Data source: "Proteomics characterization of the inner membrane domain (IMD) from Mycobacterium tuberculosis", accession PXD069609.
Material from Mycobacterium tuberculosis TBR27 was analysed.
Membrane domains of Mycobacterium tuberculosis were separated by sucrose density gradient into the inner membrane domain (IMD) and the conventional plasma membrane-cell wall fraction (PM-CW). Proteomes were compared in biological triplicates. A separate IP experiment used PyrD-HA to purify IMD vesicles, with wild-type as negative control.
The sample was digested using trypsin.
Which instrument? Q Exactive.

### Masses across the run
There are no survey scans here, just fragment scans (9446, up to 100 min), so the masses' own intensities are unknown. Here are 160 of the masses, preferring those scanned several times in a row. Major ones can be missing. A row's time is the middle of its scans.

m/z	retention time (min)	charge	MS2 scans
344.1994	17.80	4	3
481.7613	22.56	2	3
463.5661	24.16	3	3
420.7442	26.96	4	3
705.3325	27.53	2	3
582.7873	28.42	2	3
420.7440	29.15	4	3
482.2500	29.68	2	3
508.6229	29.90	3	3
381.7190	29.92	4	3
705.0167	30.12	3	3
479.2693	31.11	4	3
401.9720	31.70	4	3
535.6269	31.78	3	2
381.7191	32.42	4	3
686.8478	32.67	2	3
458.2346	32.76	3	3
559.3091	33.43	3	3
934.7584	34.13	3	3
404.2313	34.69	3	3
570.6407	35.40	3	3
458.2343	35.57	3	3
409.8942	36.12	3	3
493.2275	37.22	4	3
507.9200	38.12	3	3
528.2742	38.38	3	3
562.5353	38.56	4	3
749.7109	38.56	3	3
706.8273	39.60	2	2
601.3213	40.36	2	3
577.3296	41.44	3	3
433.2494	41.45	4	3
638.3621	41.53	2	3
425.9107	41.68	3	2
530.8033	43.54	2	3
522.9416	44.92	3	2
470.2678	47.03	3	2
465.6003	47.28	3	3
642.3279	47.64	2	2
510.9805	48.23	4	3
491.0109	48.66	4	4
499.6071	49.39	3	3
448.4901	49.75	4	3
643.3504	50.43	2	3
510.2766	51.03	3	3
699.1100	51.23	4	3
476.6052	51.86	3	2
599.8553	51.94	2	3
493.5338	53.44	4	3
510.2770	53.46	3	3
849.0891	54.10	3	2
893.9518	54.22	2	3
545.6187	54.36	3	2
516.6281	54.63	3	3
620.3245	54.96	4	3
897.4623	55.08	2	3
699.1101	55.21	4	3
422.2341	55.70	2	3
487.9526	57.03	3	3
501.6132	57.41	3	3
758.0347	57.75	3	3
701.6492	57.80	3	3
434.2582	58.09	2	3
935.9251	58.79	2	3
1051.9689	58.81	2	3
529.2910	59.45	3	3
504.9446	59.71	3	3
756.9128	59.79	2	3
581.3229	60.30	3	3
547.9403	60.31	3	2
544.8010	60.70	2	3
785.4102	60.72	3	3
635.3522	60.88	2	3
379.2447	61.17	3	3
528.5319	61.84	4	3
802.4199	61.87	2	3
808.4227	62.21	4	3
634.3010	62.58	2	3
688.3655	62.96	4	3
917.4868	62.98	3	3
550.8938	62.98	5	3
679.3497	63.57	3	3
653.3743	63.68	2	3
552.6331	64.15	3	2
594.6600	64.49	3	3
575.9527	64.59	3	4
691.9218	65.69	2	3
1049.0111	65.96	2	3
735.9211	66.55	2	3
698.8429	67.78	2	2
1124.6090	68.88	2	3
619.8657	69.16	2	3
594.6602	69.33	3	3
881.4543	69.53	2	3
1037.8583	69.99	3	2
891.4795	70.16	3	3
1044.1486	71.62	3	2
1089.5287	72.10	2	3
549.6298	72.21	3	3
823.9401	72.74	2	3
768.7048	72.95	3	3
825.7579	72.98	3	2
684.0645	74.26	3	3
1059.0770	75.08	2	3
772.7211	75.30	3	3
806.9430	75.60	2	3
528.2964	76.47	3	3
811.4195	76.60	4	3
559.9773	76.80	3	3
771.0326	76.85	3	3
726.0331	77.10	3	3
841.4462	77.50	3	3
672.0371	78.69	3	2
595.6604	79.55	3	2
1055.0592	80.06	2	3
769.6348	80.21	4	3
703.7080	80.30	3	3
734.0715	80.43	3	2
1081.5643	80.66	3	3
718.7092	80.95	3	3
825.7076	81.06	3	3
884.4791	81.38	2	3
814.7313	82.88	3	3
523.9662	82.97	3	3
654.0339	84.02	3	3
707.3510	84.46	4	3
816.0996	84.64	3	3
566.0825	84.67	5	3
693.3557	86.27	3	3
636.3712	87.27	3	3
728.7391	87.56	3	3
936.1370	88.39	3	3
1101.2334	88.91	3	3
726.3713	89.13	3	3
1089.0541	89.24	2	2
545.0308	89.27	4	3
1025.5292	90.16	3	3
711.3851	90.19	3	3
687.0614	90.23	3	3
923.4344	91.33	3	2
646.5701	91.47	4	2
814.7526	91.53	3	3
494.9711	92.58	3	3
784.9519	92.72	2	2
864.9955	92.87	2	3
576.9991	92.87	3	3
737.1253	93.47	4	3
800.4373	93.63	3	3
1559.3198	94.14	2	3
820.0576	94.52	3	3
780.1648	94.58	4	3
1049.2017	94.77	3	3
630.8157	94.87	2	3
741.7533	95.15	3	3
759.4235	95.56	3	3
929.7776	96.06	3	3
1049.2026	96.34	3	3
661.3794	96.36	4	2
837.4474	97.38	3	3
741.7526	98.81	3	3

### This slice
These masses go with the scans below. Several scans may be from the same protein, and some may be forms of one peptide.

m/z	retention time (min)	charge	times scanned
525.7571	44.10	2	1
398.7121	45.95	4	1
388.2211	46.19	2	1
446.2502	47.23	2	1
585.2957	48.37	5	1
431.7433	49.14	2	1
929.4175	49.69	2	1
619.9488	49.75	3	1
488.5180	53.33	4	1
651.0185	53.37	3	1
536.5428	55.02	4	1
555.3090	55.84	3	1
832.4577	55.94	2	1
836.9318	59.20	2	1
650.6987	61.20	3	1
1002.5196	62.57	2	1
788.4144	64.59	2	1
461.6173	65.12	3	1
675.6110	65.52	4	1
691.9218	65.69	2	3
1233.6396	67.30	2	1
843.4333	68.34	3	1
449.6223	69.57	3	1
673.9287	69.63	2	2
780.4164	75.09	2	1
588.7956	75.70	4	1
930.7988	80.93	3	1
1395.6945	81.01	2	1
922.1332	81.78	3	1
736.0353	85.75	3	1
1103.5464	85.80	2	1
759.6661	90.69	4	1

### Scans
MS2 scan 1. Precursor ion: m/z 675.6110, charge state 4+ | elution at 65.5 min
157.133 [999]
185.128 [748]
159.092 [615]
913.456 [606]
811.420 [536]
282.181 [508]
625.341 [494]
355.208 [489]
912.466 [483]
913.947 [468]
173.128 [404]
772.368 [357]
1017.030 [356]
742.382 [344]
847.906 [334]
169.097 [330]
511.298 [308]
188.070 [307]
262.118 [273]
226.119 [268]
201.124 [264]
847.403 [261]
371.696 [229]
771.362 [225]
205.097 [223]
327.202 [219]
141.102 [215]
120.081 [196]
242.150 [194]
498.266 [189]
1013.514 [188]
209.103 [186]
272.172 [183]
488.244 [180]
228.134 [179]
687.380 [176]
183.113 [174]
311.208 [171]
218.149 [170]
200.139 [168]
Candidate: IAGSGPAILLIHGIGDNSTTWNGVHAK
Probability: 90%
Runners-up: none in contention
Source protein: Uncharacterized protein Rv2715 (Rv2715, P9WNH3)
Marked peaks:
ion	m/z
PA-CO internal	141.102
a2	157.133
immonium W	159.092
PA internal	169.097
b2	185.128
y2-H2O	200.139
y2-NH3	201.124
HA internal	209.103
y2	218.149
GPA internal	226.119
GIG internal	228.134
b3	242.150
PAI internal	282.181
y3	355.208
y5	511.298
y6	625.341
y7	811.420
y16 2+	847.403
y16 2+ iso1	847.906
y8	912.466
y9	1013.514
y19 2+	1017.030

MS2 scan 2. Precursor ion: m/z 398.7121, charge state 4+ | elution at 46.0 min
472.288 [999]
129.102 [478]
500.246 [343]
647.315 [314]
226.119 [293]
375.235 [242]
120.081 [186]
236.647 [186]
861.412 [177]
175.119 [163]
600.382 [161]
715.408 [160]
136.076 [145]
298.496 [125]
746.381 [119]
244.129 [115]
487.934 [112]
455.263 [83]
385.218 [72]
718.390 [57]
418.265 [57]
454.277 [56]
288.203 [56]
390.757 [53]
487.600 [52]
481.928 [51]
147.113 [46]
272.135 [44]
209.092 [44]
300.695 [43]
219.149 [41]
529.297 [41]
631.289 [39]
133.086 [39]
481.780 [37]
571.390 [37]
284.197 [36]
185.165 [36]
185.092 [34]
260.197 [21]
Candidate: LASLPM(ox)GSEAM(ox)ALLR
Probability: 60%
Runners-up: none in contention
Source protein: Uncharacterized protein Rv2715 (Rv2715, P9WNH3), if the peptide is right
Marked peaks:
ion	m/z
y1	175.119
y2	288.203

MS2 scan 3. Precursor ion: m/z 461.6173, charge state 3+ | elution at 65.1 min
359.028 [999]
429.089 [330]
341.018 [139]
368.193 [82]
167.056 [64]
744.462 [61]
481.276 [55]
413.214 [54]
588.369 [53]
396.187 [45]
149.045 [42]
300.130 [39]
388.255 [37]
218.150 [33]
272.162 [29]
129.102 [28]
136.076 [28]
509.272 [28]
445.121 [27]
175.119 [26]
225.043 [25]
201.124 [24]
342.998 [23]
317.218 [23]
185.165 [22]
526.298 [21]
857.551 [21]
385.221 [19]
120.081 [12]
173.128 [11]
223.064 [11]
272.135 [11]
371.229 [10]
Candidate: LGGNAILGVSLAVAK
Probability: 99%
Runners-up: none in contention
Source protein: Enolase (eno, P9WNL1)
Marked peaks:
ion	m/z
y1-H2O	129.102
y2-NH3	201.124
y2	218.150
y3	317.218
y4-NH3	371.229
a5	385.221
y4	388.255
b5-NH3	396.187
b5	413.214
b6-NH3	509.272
b6	526.298
y6	588.369
y8	744.462
y9	857.551

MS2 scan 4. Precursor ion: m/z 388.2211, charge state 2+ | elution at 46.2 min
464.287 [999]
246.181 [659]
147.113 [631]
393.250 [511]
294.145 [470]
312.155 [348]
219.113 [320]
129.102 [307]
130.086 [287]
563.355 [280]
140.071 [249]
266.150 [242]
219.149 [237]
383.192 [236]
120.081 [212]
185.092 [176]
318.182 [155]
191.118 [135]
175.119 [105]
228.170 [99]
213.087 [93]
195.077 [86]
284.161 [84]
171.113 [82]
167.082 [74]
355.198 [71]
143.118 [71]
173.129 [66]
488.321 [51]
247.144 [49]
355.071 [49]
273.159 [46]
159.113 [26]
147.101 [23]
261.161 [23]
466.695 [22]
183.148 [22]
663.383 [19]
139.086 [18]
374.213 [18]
Candidate: (pyro)-QTVAFVK
Probability: 99%
Runners-up: none in contention
Source protein: GMP reductase (guaB1, P9WKI3)
Marked peaks:
ion	m/z
immonium F	120.081
y1-H2O	129.102
y1-NH3	130.086
VA-CO internal	143.118
y1	147.113
VA internal	171.113
a2	185.092
AF-CO internal	191.118
b2-H2O	195.077
b2	213.087
AF internal	219.113
FV-CO internal	219.149
y2-H2O	228.170
y2	246.181
FV internal	247.144
a3	284.161
b3-H2O	294.145
b3	312.155
VAF internal	318.182
a4	355.198
b4	383.192
y3	393.250
y4	464.287
y5	563.355

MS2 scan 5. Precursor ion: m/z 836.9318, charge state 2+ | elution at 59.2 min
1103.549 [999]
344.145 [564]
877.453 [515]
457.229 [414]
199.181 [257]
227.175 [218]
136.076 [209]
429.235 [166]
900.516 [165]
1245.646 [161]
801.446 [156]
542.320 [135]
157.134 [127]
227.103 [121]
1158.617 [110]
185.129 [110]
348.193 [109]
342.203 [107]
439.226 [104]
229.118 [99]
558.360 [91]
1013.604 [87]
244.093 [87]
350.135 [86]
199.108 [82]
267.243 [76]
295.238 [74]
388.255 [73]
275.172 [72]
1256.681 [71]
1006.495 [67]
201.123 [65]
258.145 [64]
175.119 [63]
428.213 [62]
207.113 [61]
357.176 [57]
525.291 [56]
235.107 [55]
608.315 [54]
Candidate: ILDDLPEPTASAAFGR
Probability: 99%
Runners-up: none in contention
Source protein: Uncharacterized protein Rv2715 (Rv2715, P9WNH3)
Marked peaks:
ion	m/z
y1	175.119
PT internal	199.108
a2	199.181
LD-CO internal	201.123
PE internal	227.103
b2	227.175
LD internal	229.118
b3	342.203
LDD internal	344.145
PTAS internal	357.176
PTASA internal	428.213
a4	429.235
y9 2+	439.226
b4	457.229
y6	608.315
y9	877.453
y10	1006.495
y11	1103.549

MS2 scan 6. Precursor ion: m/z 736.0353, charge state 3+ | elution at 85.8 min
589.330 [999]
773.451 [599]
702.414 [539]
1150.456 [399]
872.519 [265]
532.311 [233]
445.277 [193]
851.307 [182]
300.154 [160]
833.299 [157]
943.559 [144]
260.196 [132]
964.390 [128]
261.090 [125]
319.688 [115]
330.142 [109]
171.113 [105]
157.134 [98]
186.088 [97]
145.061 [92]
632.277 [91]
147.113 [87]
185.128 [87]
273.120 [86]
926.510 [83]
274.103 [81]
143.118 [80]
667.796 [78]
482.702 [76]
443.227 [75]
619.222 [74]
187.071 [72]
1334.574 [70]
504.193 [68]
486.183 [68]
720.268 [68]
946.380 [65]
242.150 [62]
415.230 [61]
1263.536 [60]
Candidate: SGETEDTMIADLAVAIGSGQIK
Probability: 99%
Runners-up: none in contention
Source protein: Enolase (eno, P9WNL1)
Marked peaks:
ion	m/z
AV-CO internal	143.118
b2	145.061
y1	147.113
IA-CO internal	157.134
AV internal	171.113
IA internal	185.128
GQ internal	186.088
GE internal	187.071
QI internal	242.150
y2	260.196
SGQ internal	273.120
b3	274.103
IAD internal	300.154
GSGQ internal	330.142
y4	445.277
b5-H2O	486.183
b5	504.193
y5	532.311
y6	589.330
b6	619.222
y7	702.414
b7	720.268
y8	773.451
b8-H2O	833.299
b8	851.307
y9	872.519
y10	943.559
b9-H2O	946.380
b9	964.390
b11	1150.456
b12	1263.536
b13	1334.574

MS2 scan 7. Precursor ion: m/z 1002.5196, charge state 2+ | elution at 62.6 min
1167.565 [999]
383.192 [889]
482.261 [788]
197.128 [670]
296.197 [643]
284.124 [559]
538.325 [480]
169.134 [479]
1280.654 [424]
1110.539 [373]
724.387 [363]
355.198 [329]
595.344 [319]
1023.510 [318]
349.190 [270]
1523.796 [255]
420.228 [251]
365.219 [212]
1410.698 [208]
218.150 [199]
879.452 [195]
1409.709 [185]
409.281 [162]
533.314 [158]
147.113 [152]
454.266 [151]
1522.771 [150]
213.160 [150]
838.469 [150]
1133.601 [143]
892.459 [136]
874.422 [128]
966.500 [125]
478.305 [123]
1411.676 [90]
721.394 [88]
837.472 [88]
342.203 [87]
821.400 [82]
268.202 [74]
Candidate: DAPVVLEIGSGSGTSTLAMAK
Probability: 99%
Runners-up: none in contention
Source protein: tRNA (guanine-N(7)-)-methyltransferase (trmB, P9WFY9)
Marked peaks:
ion	m/z
y1	147.113
PV-CO internal	169.134
PV internal	197.128
VL internal	213.160
y2	218.150
b3	284.124
PVV internal	296.197
VLE internal	342.203
y3	349.190
a4	355.198
b4	383.192
PVVL internal	409.281
y4	420.228
a5	454.266
b5	482.261
y5	533.314
PVVLE internal	538.325
b6	595.344
y7	721.394
b7	724.387
b8	837.472
y9	879.452
y10	966.500
y11	1023.510
y12	1110.539
y13	1167.565
y14	1280.654
y15	1409.709
y15 iso1	1410.698
y16	1522.771
y16 iso1	1523.796

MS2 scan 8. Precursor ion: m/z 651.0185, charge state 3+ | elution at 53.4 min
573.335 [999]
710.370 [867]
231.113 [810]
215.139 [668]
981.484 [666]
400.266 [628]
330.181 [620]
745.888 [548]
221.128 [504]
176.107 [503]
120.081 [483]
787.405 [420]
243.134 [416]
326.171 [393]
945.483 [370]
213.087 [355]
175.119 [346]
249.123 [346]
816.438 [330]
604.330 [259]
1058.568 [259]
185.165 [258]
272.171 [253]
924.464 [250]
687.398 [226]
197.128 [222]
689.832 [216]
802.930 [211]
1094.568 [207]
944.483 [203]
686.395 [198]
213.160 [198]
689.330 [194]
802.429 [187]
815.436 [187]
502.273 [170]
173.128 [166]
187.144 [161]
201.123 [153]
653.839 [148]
Candidate: FTVIAPDLLGHGQSDKPR
Probability: 99%
Runners-up: none in contention
Source protein: Uncharacterized protein Rv2715 (Rv2715, P9WNH3)
Marked peaks:
ion	m/z
immonium F	120.081
TV-CO internal	173.128
y1	175.119
VI-CO internal	185.165
TV internal	201.123
PD internal	213.087
VI internal	213.160
a2	221.128
b2-H2O	231.113
b2	249.123
y2	272.171
PDL internal	326.171
b3-H2O	330.181
y3	400.266
y11 2+	604.330
y13 2+	710.370
y14 2+	745.888
y7	787.405
y15 2+	802.429
y15 2+ iso1	802.930
y8	924.464
y9	981.484
y10	1094.568

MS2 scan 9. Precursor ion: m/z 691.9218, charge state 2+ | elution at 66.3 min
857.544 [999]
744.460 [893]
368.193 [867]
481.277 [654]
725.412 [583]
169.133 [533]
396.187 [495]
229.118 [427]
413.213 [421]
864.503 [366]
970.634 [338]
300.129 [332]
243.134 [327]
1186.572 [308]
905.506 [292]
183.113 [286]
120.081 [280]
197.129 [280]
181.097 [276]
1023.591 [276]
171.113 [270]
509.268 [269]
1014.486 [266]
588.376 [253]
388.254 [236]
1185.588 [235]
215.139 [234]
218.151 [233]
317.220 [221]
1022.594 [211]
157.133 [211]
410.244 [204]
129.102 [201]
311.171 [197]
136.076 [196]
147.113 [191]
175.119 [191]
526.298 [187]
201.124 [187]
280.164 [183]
Same neutral mass as scan 3, at another charge. Recurring here: that scan's b5, b6, y2, y3, y4, y6, y8 and y9.
Candidate: LGGNAILGVSLAVAK
Probability: 99%
Runners-up: none in contention
Source protein: Enolase (eno, P9WNL1)
Marked peaks:
ion	m/z
y1-H2O	129.102
y1	147.113
b2	171.113
y2-NH3	201.124
y2	218.151
GGNA internal	300.129
y3	317.220
y4	388.254
b5-NH3	396.187
b5	413.213
b6-NH3	509.268
b6	526.298
y6	588.376
y8	744.460
y9	857.544
b10-H2O	864.503
y10	970.634

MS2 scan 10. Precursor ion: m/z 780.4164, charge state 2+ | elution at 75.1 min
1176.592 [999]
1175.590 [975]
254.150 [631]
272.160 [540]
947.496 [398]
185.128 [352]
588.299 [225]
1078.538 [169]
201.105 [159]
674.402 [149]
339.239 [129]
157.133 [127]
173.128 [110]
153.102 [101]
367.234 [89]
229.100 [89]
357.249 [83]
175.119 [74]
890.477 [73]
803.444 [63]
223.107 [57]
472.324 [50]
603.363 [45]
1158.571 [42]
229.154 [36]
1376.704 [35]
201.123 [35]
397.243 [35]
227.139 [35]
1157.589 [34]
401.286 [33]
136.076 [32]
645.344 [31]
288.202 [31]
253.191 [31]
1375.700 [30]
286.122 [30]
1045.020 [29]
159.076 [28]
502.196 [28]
Candidate: LASLPMGSEAMALLR
Probability: 99%
Runners-up: none in contention
Source protein: Uncharacterized protein Rv2715 (Rv2715, P9WNH3)
Marked peaks:
ion	m/z
a2	157.133
AS internal	159.076
SL-CO internal	173.128
y1	175.119
b2	185.128
PM-CO internal	201.105
SL internal	201.123
PM internal	229.100
b3-H2O	254.150
b3	272.160
PMG internal	286.122
y2	288.202
b4-H2O	367.234
y3	401.286
y4	472.324
PMGSE internal	502.196
y11 2+	588.299
y5	603.363
y6	674.402
y7	803.444
y8	890.477
y9	947.496
y10	1078.538
y11-H2O	1157.589
y11-NH3	1158.571
y11	1175.590
y11 iso1	1176.592
y13	1375.700
y13 iso1	1376.704

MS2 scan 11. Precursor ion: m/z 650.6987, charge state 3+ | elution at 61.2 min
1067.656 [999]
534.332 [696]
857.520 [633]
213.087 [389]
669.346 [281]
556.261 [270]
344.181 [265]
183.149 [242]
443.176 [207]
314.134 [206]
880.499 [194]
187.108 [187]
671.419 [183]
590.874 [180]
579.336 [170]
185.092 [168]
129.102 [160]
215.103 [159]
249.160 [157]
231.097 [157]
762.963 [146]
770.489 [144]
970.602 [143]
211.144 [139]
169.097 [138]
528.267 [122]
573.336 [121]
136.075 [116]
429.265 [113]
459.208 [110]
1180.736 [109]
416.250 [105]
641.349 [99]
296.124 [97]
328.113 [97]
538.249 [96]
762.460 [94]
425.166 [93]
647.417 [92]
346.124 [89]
Candidate: VDPDTELLPISVVRPATK
Probability: 99%
Runners-up: none in contention
Source protein: tRNA (guanine-N(7)-)-methyltransferase (trmB, P9WFY9)
Marked peaks:
ion	m/z
y1-H2O	129.102
PA internal	169.097
LP-CO internal	183.149
DP-CO internal	185.092
a2	187.108
LP internal	211.144
DP internal	213.087
b2	215.103
TE internal	231.097
PDT-H2O internal	296.124
PDT internal	314.134
DPD internal	328.113
TEL internal	344.181
DTE internal	346.124
y4	416.250
y8 2+	429.265
PDTE internal	443.176
DTEL internal	459.208
y10 2+	534.332
PDTEL internal	556.261
y16 3+	579.336
y11 2+	590.874
y12 2+	647.417
PDTELL internal	669.346
y6	671.419
y14 2+	762.460
y14 2+ iso1	762.963
y7	770.489
y8	857.520
y9	970.602
y10	1067.656
y11	1180.736

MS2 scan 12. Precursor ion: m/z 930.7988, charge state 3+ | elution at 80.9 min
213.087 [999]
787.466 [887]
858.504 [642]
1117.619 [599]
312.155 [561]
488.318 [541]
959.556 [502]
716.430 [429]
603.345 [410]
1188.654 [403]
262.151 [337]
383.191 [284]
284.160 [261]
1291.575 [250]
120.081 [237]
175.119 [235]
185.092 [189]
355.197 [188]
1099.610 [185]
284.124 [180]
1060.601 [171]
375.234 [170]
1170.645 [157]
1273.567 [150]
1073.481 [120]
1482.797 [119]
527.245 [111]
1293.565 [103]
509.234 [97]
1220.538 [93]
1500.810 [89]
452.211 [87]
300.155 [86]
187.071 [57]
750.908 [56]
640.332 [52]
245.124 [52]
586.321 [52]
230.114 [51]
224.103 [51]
Candidate: EGLSTGLGDEGGFAPDVAGTTAALDLISR
Probability: 99%
Runners-up: none in contention
Source protein: Enolase (eno, P9WNL1)
Marked peaks:
ion	m/z
immonium F	120.081
y1	175.119
PD-CO internal	185.092
b2	187.071
PD internal	213.087
AGT internal	230.114
y2-NH3	245.124
y2	262.151
APD internal	284.124
b3	300.155
PDV internal	312.155
y3	375.234
APDV internal	383.191
y4	488.318
b6-H2O	527.245
y5-NH3	586.321
y5	603.345
b7-H2O	640.332
y6	716.430
y7	787.466
y8	858.504
y9	959.556
y10	1060.601
b12	1073.481
y11-H2O	1099.610
y11	1117.619
y12-H2O	1170.645
y12	1188.654
b13	1220.538
b14-H2O	1273.567
b14	1291.575

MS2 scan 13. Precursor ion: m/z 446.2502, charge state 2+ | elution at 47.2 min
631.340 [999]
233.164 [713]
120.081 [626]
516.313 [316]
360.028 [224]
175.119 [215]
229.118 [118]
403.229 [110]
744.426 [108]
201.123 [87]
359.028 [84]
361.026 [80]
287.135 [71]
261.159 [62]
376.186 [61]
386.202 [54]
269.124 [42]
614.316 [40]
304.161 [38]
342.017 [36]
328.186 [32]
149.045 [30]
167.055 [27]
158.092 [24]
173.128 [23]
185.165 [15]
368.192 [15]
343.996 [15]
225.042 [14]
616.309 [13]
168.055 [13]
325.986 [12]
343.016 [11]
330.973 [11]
Candidate: FIDIVER
Probability: 99%
Runners-up: none in contention
Source protein: Uncharacterized protein Rv2715 (Rv2715, P9WNH3)
Marked peaks:
ion	m/z
immonium F	120.081
y1-NH3	158.092
y1	175.119
ID-CO internal	201.123
ID internal	229.118
a2	233.164
b2	261.159
y2-NH3	287.135
y2	304.161
DIV internal	328.186
b3	376.186
y3-NH3	386.202
y3	403.229
y4	516.313
y5-NH3	614.316
y5	631.340
y6	744.426

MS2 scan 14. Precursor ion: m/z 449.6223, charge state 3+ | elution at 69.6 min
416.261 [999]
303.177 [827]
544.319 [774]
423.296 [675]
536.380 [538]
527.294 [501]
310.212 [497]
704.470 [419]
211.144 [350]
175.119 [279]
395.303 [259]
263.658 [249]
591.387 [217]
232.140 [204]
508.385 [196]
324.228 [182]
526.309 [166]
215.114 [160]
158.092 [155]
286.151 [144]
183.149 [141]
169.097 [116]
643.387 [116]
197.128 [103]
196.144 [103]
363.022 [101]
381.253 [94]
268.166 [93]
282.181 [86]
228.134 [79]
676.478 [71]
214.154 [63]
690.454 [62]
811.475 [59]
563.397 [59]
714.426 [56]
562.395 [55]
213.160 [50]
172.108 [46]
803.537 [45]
Candidate: LPLVLPAVQIAGR
Probability: 99%
Runners-up: none in contention
Source protein: Uncharacterized protein Rv2715 (Rv2715, P9WNH3)
Marked peaks:
ion	m/z
y1-NH3	158.092
PA internal	169.097
y1	175.119
a2	183.149
b2	211.144
LV internal	213.160
y2-NH3	215.114
VQ internal	228.134
y2	232.140
PAV internal	268.166
LPA internal	282.181
y3-NH3	286.151
y3	303.177
PLV internal	310.212
b3	324.228
VLPA internal	381.253
a4	395.303
y4	416.261
b4	423.296
a5	508.385
y5-NH3	527.294
b5	536.380
y5	544.319
PLVLPA internal	591.387
y6	643.387
a7	676.478
b7	704.470
y7	714.426
b8	803.537
y8	811.475

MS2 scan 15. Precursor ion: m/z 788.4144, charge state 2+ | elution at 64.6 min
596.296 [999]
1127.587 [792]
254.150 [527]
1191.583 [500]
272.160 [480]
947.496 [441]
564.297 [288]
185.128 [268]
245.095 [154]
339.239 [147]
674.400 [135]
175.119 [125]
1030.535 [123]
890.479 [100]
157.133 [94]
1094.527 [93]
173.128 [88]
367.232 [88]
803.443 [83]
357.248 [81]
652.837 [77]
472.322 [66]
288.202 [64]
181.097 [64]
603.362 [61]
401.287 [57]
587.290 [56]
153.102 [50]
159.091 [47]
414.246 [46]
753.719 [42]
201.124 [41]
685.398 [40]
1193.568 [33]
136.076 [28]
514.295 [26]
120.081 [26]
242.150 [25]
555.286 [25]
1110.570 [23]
Against scan 10, this peptide measures about 16.00 Da heavier. Shared peaks include that scan's y2, y3, y4, y5, y6, y7, y8 and y9. Moved by the same mass, divided by the ion's charge: that scan's y10 to 1094.527, y11 to 1191.583, y11 2+ to 596.296.
Candidate: LASLPM(ox)GSEAMALLR
Probability: 99%
Runners-up: none in contention
Source protein: Uncharacterized protein Rv2715 (Rv2715, P9WNH3)
Marked peaks:
ion	m/z
a2	157.133
SL-CO internal	173.128
y1	175.119
b2	185.128
SL internal	201.124
PM(ox) internal	245.095
b3-H2O	254.150
b3	272.160
y2	288.202
b4-H2O	367.232
y3	401.287
y4	472.322
y11-CH4SO 2+	564.297
y11-H2O 2+	587.290
y11 2+	596.296
y5	603.362
y12 2+	652.837
y6	674.400
y7	803.443
y8	890.479
y9	947.496
y10-CH4SO	1030.535
y10	1094.527
y11-CH4SO	1127.587
y11	1191.583

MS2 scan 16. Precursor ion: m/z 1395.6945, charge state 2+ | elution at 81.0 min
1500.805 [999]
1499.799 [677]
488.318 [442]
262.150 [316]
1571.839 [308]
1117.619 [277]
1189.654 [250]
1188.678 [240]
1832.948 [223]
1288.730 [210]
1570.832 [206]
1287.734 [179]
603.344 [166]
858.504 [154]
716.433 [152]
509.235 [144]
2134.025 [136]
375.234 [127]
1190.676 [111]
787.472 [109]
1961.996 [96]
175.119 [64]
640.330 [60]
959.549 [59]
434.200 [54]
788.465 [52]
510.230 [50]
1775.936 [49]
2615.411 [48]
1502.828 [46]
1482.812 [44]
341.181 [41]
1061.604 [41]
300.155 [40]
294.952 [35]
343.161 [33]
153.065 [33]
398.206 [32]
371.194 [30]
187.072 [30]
Same neutral mass as scan 12, at another charge and at about the same time. Shared peaks include that scan's y3, y4, y5, y6, y7, y8, y9 and y11.
Candidate: EGLSTGLGDEGGFAPDVAGTTAALDLISR
Probability: 99%
Runners-up: none in contention
Source protein: Enolase (eno, P9WNL1)
Marked peaks:
ion	m/z
y1	175.119
b2	187.072
y2	262.150
b3	300.155
GLGD internal	343.161
AALD internal	371.194
y3	375.234
y4	488.318
y5	603.344
b7-H2O	640.330
y6	716.433
y7	787.472
y7 iso1	788.465
y8	858.504
y9	959.549
y11	1117.619
y13	1287.734
y13 iso1	1288.730
y15	1499.799
y15 iso1	1500.805
y16	1570.832
y16 iso1	1571.839

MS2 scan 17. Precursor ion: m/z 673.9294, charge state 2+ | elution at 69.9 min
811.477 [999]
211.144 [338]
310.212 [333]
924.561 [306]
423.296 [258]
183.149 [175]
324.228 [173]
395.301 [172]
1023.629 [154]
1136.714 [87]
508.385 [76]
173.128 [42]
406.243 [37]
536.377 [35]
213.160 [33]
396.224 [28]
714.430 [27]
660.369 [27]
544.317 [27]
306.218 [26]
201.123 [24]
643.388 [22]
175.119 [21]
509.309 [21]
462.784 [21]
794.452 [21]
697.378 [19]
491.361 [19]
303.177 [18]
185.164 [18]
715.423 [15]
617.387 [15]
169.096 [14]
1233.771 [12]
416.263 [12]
The same neutral mass as scan 14, at another charge and at about the same time. Recurring here: that scan's b5, y1, y3, y4, y5, y6, y7 and y8.
Candidate: LPLVLPAVQIAGR
Probability: 99%
Runners-up: none in contention
Source protein: Uncharacterized protein Rv2715 (Rv2715, P9WNH3)
Marked peaks:
ion	m/z
PA internal	169.096
y1	175.119
a2	183.149
LV-CO internal	185.164
b2	211.144
LV internal	213.160
y3	303.177
b3-H2O	306.218
PLV internal	310.212
b3	324.228
a4	395.301
PAVQ internal	396.224
y8 2+	406.243
y4	416.263
b4	423.296
y9 2+	462.784
a5	508.385
PAVQI internal	509.309
b5	536.377
y5	544.317
y12 2+	617.387
y6	643.388
y7	714.430
y7 iso1	715.423
y8-NH3	794.452
y8	811.477
y9	924.561
y10	1023.629
y11	1136.714
y12	1233.771

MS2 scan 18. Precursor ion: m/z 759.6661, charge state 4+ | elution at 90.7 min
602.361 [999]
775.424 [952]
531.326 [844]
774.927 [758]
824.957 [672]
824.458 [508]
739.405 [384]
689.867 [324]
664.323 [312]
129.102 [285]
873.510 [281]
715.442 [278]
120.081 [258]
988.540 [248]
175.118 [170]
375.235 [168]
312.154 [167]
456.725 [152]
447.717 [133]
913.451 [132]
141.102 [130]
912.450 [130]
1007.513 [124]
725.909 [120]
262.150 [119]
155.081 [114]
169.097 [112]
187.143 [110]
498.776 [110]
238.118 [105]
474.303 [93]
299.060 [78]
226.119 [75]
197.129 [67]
Candidate: KIFDLLEHAPVDVAVLTDADGTLAGVLSR
Probability: 99%
Runners-up: none in contention
Source protein: GMP reductase (guaB1, P9WKI3)
Marked peaks:
ion	m/z
immonium F	120.081
AP-CO internal	141.102
AP internal	169.097
y1	175.118
PV internal	197.129
y2	262.150
PVD internal	312.154
y3	375.235
y4	474.303
b8 2+	498.776
y5	531.326
y6	602.361
b12 2+	689.867
y7	715.442
b13 2+	739.405
b14 2+	774.927
b14 2+ iso1	775.424
b15 2+	824.458
b15 2+ iso1	824.957
y9	873.510
y10	988.540

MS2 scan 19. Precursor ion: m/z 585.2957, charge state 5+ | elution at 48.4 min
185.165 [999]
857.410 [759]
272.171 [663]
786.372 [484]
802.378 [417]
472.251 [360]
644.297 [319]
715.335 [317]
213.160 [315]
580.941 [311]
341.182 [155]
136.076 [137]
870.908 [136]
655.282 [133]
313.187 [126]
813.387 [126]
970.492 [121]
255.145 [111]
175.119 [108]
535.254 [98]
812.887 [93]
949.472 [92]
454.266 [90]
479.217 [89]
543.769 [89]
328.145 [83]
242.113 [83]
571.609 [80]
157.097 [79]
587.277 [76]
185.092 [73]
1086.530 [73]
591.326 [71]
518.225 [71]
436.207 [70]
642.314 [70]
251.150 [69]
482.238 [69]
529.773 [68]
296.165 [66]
Candidate: LVPSGVLHAATDHPGYAEHIAAAGDAEPR
Probability: 90%
Runners-up: none in contention
Source protein: tRNA (guanine-N(7)-)-methyltransferase (trmB, P9WFY9)
Marked peaks:
ion	m/z
immonium Y	136.076
GV internal	157.097
y1	175.119
PS internal	185.092
a2	185.165
b2	213.160
PSG internal	242.113
LH internal	251.150
y2-NH3	255.145
y2	272.171
VPSG internal	341.182
b5	454.266
y4	472.251
PGYAE internal	518.225
y5	587.277
PSGVLH internal	591.326
y6	644.297
PGYAEH internal	655.282
y7	715.335
y8	786.372
y16 2+	812.887
y16 2+ iso1	813.387
y9	857.410
y10	970.492

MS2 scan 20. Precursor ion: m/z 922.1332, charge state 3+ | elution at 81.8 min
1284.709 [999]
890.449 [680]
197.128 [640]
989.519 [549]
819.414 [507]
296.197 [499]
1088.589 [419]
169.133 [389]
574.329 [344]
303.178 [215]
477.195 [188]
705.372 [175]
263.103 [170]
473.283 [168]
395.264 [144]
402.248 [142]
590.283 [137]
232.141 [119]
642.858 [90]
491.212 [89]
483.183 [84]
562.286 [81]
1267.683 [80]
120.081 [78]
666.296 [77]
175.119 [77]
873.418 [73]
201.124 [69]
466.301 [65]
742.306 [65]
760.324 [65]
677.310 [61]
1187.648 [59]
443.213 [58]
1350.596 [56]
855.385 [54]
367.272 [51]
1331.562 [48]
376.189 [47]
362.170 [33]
Candidate: FDVDLSTADGSGTTIPVVVANMTAVAGR
Probability: 99%
Runners-up: none in contention
Source protein: GMP reductase (guaB1, P9WKI3)
Marked peaks:
ion	m/z
immonium F	120.081
PV-CO internal	169.133
y1	175.119
PV internal	197.128
LS internal	201.124
y2	232.141
b2	263.103
PVV internal	296.197
y3	303.178
b3	362.170
PVVV internal	395.264
y4	402.248
DVDL internal	443.213
PVVVA internal	466.301
y5	473.283
b4	477.195
a5	562.286
y6	574.329
b5	590.283
y13 2+	642.858
b6	677.310
y7	705.372
y8	819.414
y9-NH3	873.418
y9	890.449
y10	989.519
y11	1088.589
y12	1187.648
y13-NH3	1267.683
y13	1284.709

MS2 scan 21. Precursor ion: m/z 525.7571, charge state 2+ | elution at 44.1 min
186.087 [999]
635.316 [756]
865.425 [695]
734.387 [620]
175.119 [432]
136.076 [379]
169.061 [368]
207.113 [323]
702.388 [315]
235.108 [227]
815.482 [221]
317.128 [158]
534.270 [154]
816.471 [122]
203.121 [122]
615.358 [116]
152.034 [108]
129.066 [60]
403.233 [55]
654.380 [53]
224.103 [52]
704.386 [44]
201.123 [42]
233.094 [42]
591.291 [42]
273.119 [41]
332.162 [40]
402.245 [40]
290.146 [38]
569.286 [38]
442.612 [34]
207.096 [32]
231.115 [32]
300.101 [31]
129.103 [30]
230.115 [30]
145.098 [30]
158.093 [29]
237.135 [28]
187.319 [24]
Candidate: GQMVTMLDR
Probability: 99%
Runners-up: none in contention
Source protein: Uncharacterized protein Rv2715 (Rv2715, P9WNH3)
Marked peaks:
ion	m/z
a2	158.093
b2-NH3	169.061
y1	175.119
b2	186.087
VT internal	201.123
MV-CO internal	203.121
MV internal	231.115
TM internal	233.094
y2-NH3	273.119
y2	290.146
b3-NH3	300.101
b3	317.128
MVT internal	332.162
y3	403.233
y4	534.270
y5	635.316
y6	734.387
y7	865.425

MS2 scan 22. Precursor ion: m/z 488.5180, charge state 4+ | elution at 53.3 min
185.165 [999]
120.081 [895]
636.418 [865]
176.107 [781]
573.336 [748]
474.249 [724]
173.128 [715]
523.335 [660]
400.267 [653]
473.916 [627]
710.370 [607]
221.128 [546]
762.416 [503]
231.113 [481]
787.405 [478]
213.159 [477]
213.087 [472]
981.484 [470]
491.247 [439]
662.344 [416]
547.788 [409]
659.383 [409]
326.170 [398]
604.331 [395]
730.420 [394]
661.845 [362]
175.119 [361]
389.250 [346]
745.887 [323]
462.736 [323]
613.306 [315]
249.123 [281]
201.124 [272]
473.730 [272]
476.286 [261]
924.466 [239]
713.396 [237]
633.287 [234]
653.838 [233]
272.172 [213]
Same neutral mass as scan 8, in a different charge state and at about the same time. Shared peaks include scan 8's y2, y3, y7, y8, y9, y11 2+, y13 2+ and y14 2+.
Candidate: FTVIAPDLLGHGQSDKPR
Probability: 90%
Runners-up: none in contention
Source protein: Uncharacterized protein Rv2715 (Rv2715, P9WNH3)
Marked peaks:
ion	m/z
immonium F	120.081
TV-CO internal	173.128
y1	175.119
VI-CO internal	185.165
TV internal	201.124
PD internal	213.087
VI internal	213.159
a2	221.128
b2-H2O	231.113
b2	249.123
y2	272.172
PDL internal	326.170
y3	400.267
y8 2+	462.736
y13 3+	473.916
y13 3+ iso1	474.249
y9 2+	491.247
y10 2+	547.788
y11 2+	604.331
y12 2+	661.845
y12 2+ iso1	662.344
y13 2+	710.370
y14 2+	745.887
y7	787.405
y8	924.466
y9	981.484

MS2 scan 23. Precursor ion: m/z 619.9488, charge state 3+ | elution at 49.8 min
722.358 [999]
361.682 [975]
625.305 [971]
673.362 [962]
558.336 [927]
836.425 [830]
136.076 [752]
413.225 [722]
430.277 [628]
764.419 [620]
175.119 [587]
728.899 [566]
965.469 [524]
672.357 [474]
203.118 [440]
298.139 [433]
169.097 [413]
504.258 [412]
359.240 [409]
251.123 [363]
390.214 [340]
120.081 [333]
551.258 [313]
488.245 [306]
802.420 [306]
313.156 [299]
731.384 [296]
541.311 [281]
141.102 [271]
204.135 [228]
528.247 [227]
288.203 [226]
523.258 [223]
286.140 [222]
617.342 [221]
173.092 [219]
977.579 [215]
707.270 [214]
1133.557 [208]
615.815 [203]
Candidate: FMDTTEPAEYDQAALR
Probability: 99%
Runners-up: none in contention
Source protein: Uncharacterized protein Rv2715 (Rv2715, P9WNH3)
Marked peaks:
ion	m/z
immonium F	120.081
immonium Y	136.076
y1	175.119
a2	251.123
y2	288.203
EPA internal	298.139
y3	359.240
y4	430.277
y5-NH3	541.311
y5	558.336
y6	673.362
b6-H2O	707.270
y7	836.425
y8	965.469
y10	1133.557

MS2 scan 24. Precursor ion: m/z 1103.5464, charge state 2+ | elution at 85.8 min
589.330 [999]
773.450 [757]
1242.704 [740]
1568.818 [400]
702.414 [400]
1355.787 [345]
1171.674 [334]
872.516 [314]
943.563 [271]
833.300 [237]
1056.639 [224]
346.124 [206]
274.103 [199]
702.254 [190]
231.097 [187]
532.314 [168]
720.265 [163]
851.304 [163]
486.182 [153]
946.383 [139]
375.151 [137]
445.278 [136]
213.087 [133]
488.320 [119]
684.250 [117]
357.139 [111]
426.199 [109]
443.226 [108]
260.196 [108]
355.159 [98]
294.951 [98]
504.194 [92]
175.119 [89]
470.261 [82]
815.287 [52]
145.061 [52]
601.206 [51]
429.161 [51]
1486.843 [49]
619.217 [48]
Same neutral mass as scan 6, at another charge and at about the same time. Shared peaks include scan 6's y2, y4, y5, y6, y7, y8, y9 and y10.
Candidate: SGETEDTMIADLAVAIGSGQIK
Probability: 99%
Runners-up: none in contention
Source protein: Enolase (eno, P9WNL1)
Marked peaks:
ion	m/z
b2	145.061
ET-H2O internal	213.087
ET internal	231.097
y2	260.196
b3	274.103
TED internal	346.124
b4-H2O	357.139
b4	375.151
y4	445.278
b5-H2O	486.182
b5	504.194
y5	532.314
y6	589.330
b6-H2O	601.206
b6	619.217
b7-H2O	702.254
y7	702.414
b7	720.265
y8	773.450
b8-H2O	833.300
b8	851.304
y9	872.516
y10	943.563
b9-H2O	946.383
y11	1056.639
y12	1171.674
y13	1242.704
y14	1355.787
y15	1486.843

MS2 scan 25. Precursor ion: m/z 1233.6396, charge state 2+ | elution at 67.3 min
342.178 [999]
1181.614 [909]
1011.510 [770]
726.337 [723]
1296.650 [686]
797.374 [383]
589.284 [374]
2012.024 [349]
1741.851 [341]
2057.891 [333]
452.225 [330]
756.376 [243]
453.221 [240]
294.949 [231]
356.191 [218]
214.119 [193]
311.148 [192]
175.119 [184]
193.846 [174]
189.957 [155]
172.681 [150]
Candidate: VNQIGTLTETLDAVTLAHHGGYR
Probability: 99%
Runners-up: none in contention
Source protein: Enolase (eno, P9WNL1)
Marked peaks:
ion	m/z
y1	175.119
b2	214.119
b3	342.178
NQI internal	356.191
y4	452.225
y5	589.284
y6	726.337
y7	797.374
y9	1011.510
y11	1181.614
y12	1296.650
y19	2012.024

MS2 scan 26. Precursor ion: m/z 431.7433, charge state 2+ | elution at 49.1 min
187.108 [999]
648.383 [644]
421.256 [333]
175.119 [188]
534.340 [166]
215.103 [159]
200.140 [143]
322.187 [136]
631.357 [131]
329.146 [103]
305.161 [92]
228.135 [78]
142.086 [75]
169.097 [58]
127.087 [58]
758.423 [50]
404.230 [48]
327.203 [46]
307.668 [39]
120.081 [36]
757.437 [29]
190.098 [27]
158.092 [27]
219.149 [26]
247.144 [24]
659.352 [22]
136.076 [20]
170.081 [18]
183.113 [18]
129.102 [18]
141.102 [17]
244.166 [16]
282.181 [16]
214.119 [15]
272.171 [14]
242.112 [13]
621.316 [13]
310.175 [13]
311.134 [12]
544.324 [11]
Candidate: DVNIVFR
Probability: 99%
Runners-up: none in contention
Source protein: Uncharacterized protein Rv2715 (Rv2715, P9WNH3)
Marked peaks:
ion	m/z
immonium F	120.081
y1-NH3	158.092
y1	175.119
a2	187.108
NI-CO internal	200.140
VN internal	214.119
b2	215.103
VF-CO internal	219.149
NI internal	228.135
VF internal	247.144
y2-NH3	305.161
b3-H2O	311.134
y2	322.187
VNI internal	327.203
b3	329.146
y3-NH3	404.230
y3	421.256
y4	534.340
y5-NH3	631.357
y5	648.383

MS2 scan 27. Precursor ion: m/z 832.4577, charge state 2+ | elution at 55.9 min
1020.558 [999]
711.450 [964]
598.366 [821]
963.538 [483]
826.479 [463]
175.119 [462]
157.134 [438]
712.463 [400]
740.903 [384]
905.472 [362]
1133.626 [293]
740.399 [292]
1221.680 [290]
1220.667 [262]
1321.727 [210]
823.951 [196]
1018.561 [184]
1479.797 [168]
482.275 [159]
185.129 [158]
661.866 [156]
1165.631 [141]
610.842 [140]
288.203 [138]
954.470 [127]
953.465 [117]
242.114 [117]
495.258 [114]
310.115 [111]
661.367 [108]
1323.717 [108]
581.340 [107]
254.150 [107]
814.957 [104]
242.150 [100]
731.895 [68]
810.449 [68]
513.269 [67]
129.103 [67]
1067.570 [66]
Candidate: AIGTTSLGHDLPNVLR
Probability: 99%
Runners-up: none in contention
Source protein: Uncharacterized protein Rv2715 (Rv2715, P9WNH3)
Marked peaks:
ion	m/z
a2	157.134
y1	175.119
b2	185.129
b3	242.150
y2	288.203
GHD internal	310.115
y8 2+	482.275
b6-H2O	513.269
y5-NH3	581.340
y5	598.366
y11 2+	610.842
y12 2+	661.367
y12 2+ iso1	661.866
y6	711.450
y6 iso1	712.463
y14-NH3 2+	731.895
y14 2+	740.399
y14 2+ iso1	740.903
parent-NH3 2+	823.951
y7	826.479
b10	953.465
b10 iso1	954.470
y8	963.538
y9	1020.558
y11	1220.667
y11 iso1	1221.680
y12	1321.727
y14	1479.797

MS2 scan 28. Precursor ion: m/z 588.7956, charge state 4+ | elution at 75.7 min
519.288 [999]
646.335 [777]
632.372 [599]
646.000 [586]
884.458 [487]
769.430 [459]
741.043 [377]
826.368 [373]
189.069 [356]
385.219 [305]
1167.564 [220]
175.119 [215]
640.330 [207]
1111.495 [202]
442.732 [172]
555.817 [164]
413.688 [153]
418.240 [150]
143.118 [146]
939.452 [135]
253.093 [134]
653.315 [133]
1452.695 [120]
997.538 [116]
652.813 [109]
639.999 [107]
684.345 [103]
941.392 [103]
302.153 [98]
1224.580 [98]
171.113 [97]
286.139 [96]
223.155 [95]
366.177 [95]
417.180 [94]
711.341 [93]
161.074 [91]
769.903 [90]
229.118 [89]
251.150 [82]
Candidate: MGLDPDRGGVEDLIDHITSGVR
Probability: 99%
Runners-up: none in contention
Source protein: GMP reductase (guaB1, P9WKI3)
Marked peaks:
ion	m/z
GL-CO internal	143.118
a2	161.074
GL internal	171.113
y1	175.119
b2	189.069
HI-CO internal	223.155
LD internal	229.118
HI internal	251.150
DH internal	253.093
GLD internal	286.139
b3	302.153
IDH internal	366.177
y7 2+	385.219
b4	417.180
y4	418.240
y8 2+	442.732
y5	519.288
y10 2+	555.817
y6	632.372
y18 3+	646.000
y18 3+ iso1	646.335
y19 3+	684.345
y21 3+	741.043
y7	769.430
y8	884.458
y9	997.538

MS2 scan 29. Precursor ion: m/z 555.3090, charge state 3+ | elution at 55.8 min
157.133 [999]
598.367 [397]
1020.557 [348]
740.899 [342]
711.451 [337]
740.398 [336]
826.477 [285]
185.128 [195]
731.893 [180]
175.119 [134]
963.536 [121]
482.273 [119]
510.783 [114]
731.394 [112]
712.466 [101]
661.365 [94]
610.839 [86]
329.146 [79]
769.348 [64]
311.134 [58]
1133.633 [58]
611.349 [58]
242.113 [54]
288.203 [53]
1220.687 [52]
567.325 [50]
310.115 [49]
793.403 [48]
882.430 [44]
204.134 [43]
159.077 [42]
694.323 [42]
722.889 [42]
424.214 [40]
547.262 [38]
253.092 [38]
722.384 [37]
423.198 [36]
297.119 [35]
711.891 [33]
Same neutral mass as scan 27, at another charge and at about the same time. Shared peaks include scan 27's y6, y7, y8, y8 2+, y9, y11 2+, y12 2+ and y14 2+.
Candidate: AIGTTSLGHDLPNVLR
Probability: 99%
Runners-up: none in contention
Source protein: Uncharacterized protein Rv2715 (Rv2715, P9WNH3)
Marked peaks:
ion	m/z
a2	157.133
GT internal	159.077
y1	175.119
b2	185.128
HD internal	253.092
y2	288.203
GHD internal	310.115
LGHD internal	423.198
y8 2+	482.273
y9 2+	510.783
y10 2+	567.325
y5	598.367
y11 2+	610.839
y11 2+ iso1	611.349
y12 2+	661.365
y6	711.451
y13 2+	711.891
y6 iso1	712.466
y14-H2O 2+	731.394
y14-H2O 2+ iso1	731.893
y14 2+	740.398
y14 2+ iso1	740.899
y7	826.477
y8	963.536
y9	1020.557
y10	1133.633

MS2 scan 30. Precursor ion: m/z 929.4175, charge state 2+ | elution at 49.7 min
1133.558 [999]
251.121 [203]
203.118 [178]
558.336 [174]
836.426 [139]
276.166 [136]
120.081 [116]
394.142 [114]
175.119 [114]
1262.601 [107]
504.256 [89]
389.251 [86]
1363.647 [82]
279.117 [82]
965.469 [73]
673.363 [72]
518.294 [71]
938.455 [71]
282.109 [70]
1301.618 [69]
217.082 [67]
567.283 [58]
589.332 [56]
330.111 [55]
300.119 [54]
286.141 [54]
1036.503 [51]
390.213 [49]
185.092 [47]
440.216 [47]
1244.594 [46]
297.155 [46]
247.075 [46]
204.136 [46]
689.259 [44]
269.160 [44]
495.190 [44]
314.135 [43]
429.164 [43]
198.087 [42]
The same neutral mass as scan 23, in a different charge state and at about the same time. Shared peaks include scan 23's y1, y5, y6, y7, y8 and y10.
Candidate: FMDTTEPAEYDQAALR
Probability: 99%
Runners-up: none in contention
Source protein: Uncharacterized protein Rv2715 (Rv2715, P9WNH3)
Marked peaks:
ion	m/z
immonium F	120.081
y1	175.119
DT internal	217.082
MD internal	247.075
a2	251.121
b2	279.117
b3	394.142
b4	495.190
y5	558.336
y10 2+	567.283
y6	673.363
y7	836.426
y8	965.469
y9	1036.503
y10	1133.558
y11-H2O	1244.594
y11	1262.601
y12	1363.647

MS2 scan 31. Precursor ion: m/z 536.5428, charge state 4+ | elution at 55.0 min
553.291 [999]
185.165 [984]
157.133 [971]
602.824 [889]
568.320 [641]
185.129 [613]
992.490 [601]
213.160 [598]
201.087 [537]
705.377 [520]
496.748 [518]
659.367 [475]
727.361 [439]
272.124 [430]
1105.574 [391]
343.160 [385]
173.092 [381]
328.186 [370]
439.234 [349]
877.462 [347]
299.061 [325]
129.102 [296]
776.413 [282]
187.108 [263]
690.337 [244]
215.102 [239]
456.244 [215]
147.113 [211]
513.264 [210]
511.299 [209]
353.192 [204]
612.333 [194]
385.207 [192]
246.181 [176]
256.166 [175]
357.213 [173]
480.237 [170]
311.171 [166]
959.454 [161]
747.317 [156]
Candidate: ALAEAGVDVLVIDTAHGHQVK
Probability: 99%
Runners-up: none in contention
Source protein: GMP reductase (guaB1, P9WKI3)
Marked peaks:
ion	m/z
y1-H2O	129.102
y1	147.113
a2	157.133
TA internal	173.092
b2	185.129
VL-CO internal	185.165
VD-CO internal	187.108
AE internal	201.087
VL internal	213.160
VD internal	215.102
y2	246.181
b3	256.166
AEA internal	272.124
DVL internal	328.186
AGVD internal	343.160
y6 2+	353.192
y3-NH3	357.213
b4	385.207
y8 2+	439.234
b5	456.244
y9 2+	496.748
y4	511.299
b6	513.264
y10 2+	553.291
y5	568.320
y11 2+	602.824
b7	612.333
y12 2+	659.367
y6	705.377
b8	727.361
y7	776.413
y8	877.462
y9	992.490
y10	1105.574

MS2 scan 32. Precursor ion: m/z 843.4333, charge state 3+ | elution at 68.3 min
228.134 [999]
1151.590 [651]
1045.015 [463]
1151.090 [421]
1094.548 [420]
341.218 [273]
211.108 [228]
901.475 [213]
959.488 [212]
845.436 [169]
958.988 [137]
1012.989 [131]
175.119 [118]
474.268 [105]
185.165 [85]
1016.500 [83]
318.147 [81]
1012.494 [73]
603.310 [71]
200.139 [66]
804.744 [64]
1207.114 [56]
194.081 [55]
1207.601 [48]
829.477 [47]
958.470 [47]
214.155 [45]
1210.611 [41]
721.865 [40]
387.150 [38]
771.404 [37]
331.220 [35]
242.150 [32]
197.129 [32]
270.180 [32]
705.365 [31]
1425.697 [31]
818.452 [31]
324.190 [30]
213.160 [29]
Candidate: VQIVGDDIFVTNPERLEEGIER
Probability: 99%
Runners-up: none in contention
Source protein: Enolase (eno, P9WNL1)
Marked peaks:
ion	m/z
y1	175.119
IV-CO internal	185.165
a2	200.139
b2-NH3	211.108
IV internal	213.160
QI-CO internal	214.155
b2	228.134
QI internal	242.150
IVG internal	270.180
b3-NH3	324.190
b3	341.218
VGDD internal	387.150
y4	474.268
y5	603.310
y12 2+	721.865
y13 2+	771.404
y7	845.436
y15 2+	901.475
y16 2+	958.988
y16 2+ iso1	959.488
y17 2+	1016.500
y18 2+	1045.015
y19 2+	1094.548
y20 2+	1151.090
y20 2+ iso1	1151.590
y10-NH3	1210.611
y12-NH3	1425.697

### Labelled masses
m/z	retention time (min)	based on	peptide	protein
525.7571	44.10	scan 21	GQMVTMLDR	Rv2715
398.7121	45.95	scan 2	LASLPM(ox)GSEAM(ox)ALLR (uncertain)	Rv2715, if the peptide is right
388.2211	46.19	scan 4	(pyro)-QTVAFVK	guaB1
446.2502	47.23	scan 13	FIDIVER	Rv2715
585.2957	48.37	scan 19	LVPSGVLHAATDHPGYAEHIAAAGDAEPR	trmB
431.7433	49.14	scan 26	DVNIVFR	Rv2715
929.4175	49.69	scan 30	FMDTTEPAEYDQAALR	Rv2715
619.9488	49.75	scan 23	FMDTTEPAEYDQAALR	Rv2715
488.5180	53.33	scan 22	FTVIAPDLLGHGQSDKPR	Rv2715
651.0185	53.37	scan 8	FTVIAPDLLGHGQSDKPR	Rv2715
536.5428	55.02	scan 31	ALAEAGVDVLVIDTAHGHQVK	guaB1
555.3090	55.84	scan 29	AIGTTSLGHDLPNVLR	Rv2715
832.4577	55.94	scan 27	AIGTTSLGHDLPNVLR	Rv2715
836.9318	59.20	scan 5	ILDDLPEPTASAAFGR	Rv2715
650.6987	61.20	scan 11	VDPDTELLPISVVRPATK	trmB
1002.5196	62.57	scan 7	DAPVVLEIGSGSGTSTLAMAK	trmB
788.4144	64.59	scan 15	LASLPM(ox)GSEAMALLR	Rv2715
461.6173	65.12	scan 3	LGGNAILGVSLAVAK	eno
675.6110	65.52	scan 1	IAGSGPAILLIHGIGDNSTTWNGVHAK	Rv2715
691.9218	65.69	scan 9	LGGNAILGVSLAVAK	eno
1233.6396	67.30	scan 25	VNQIGTLTETLDAVTLAHHGGYR	eno
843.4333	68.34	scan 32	VQIVGDDIFVTNPERLEEGIER	eno
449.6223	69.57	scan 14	LPLVLPAVQIAGR	Rv2715
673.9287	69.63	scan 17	LPLVLPAVQIAGR	Rv2715
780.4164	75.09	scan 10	LASLPMGSEAMALLR	Rv2715
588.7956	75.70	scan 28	MGLDPDRGGVEDLIDHITSGVR	guaB1
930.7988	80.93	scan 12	EGLSTGLGDEGGFAPDVAGTTAALDLISR	eno
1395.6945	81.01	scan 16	EGLSTGLGDEGGFAPDVAGTTAALDLISR	eno
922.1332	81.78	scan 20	FDVDLSTADGSGTTIPVVVANMTAVAGR	guaB1
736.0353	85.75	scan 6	SGETEDTMIADLAVAIGSGQIK	eno
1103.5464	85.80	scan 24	SGETEDTMIADLAVAIGSGQIK	eno
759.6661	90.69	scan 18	KIFDLLEHAPVDVAVLTDADGTLAGVLSR	guaB1

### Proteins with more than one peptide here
- Scans 1, 5, 8, 10, 13, 14, 15, 17, 21, 22, 23, 26, 27, 29 and 30: 10 peptides of Uncharacterized protein Rv2715 (Rv2715, P9WNH3). These scans cover residues 33-59, 64-81, 142-176, 181-212, 222-230 and 285-307 of its 341 residues. Scan 2 may belong here too.
- Scans 3, 6, 9, 12, 16, 24, 25 and 32: 5 peptides of Enolase (eno, P9WNL1). These scans cover residues 105-119, 195-223, 305-326, 336-358 and 365-386 of its 429 residues.
- Scans 4, 18, 20, 28 and 31: 5 peptides of GMP reductase (guaB1, P9WKI3). These scans cover residues 32-59, 85-91, 169-197, 234-254 and 420-441 of its 479 residues.
- Scans 7, 11 and 19: 3 peptides of tRNA (guanine-N(7)-)-methyltransferase (trmB, P9WFY9). These scans cover residues 76-96, 184-212 and 216-233 of its 263 residues.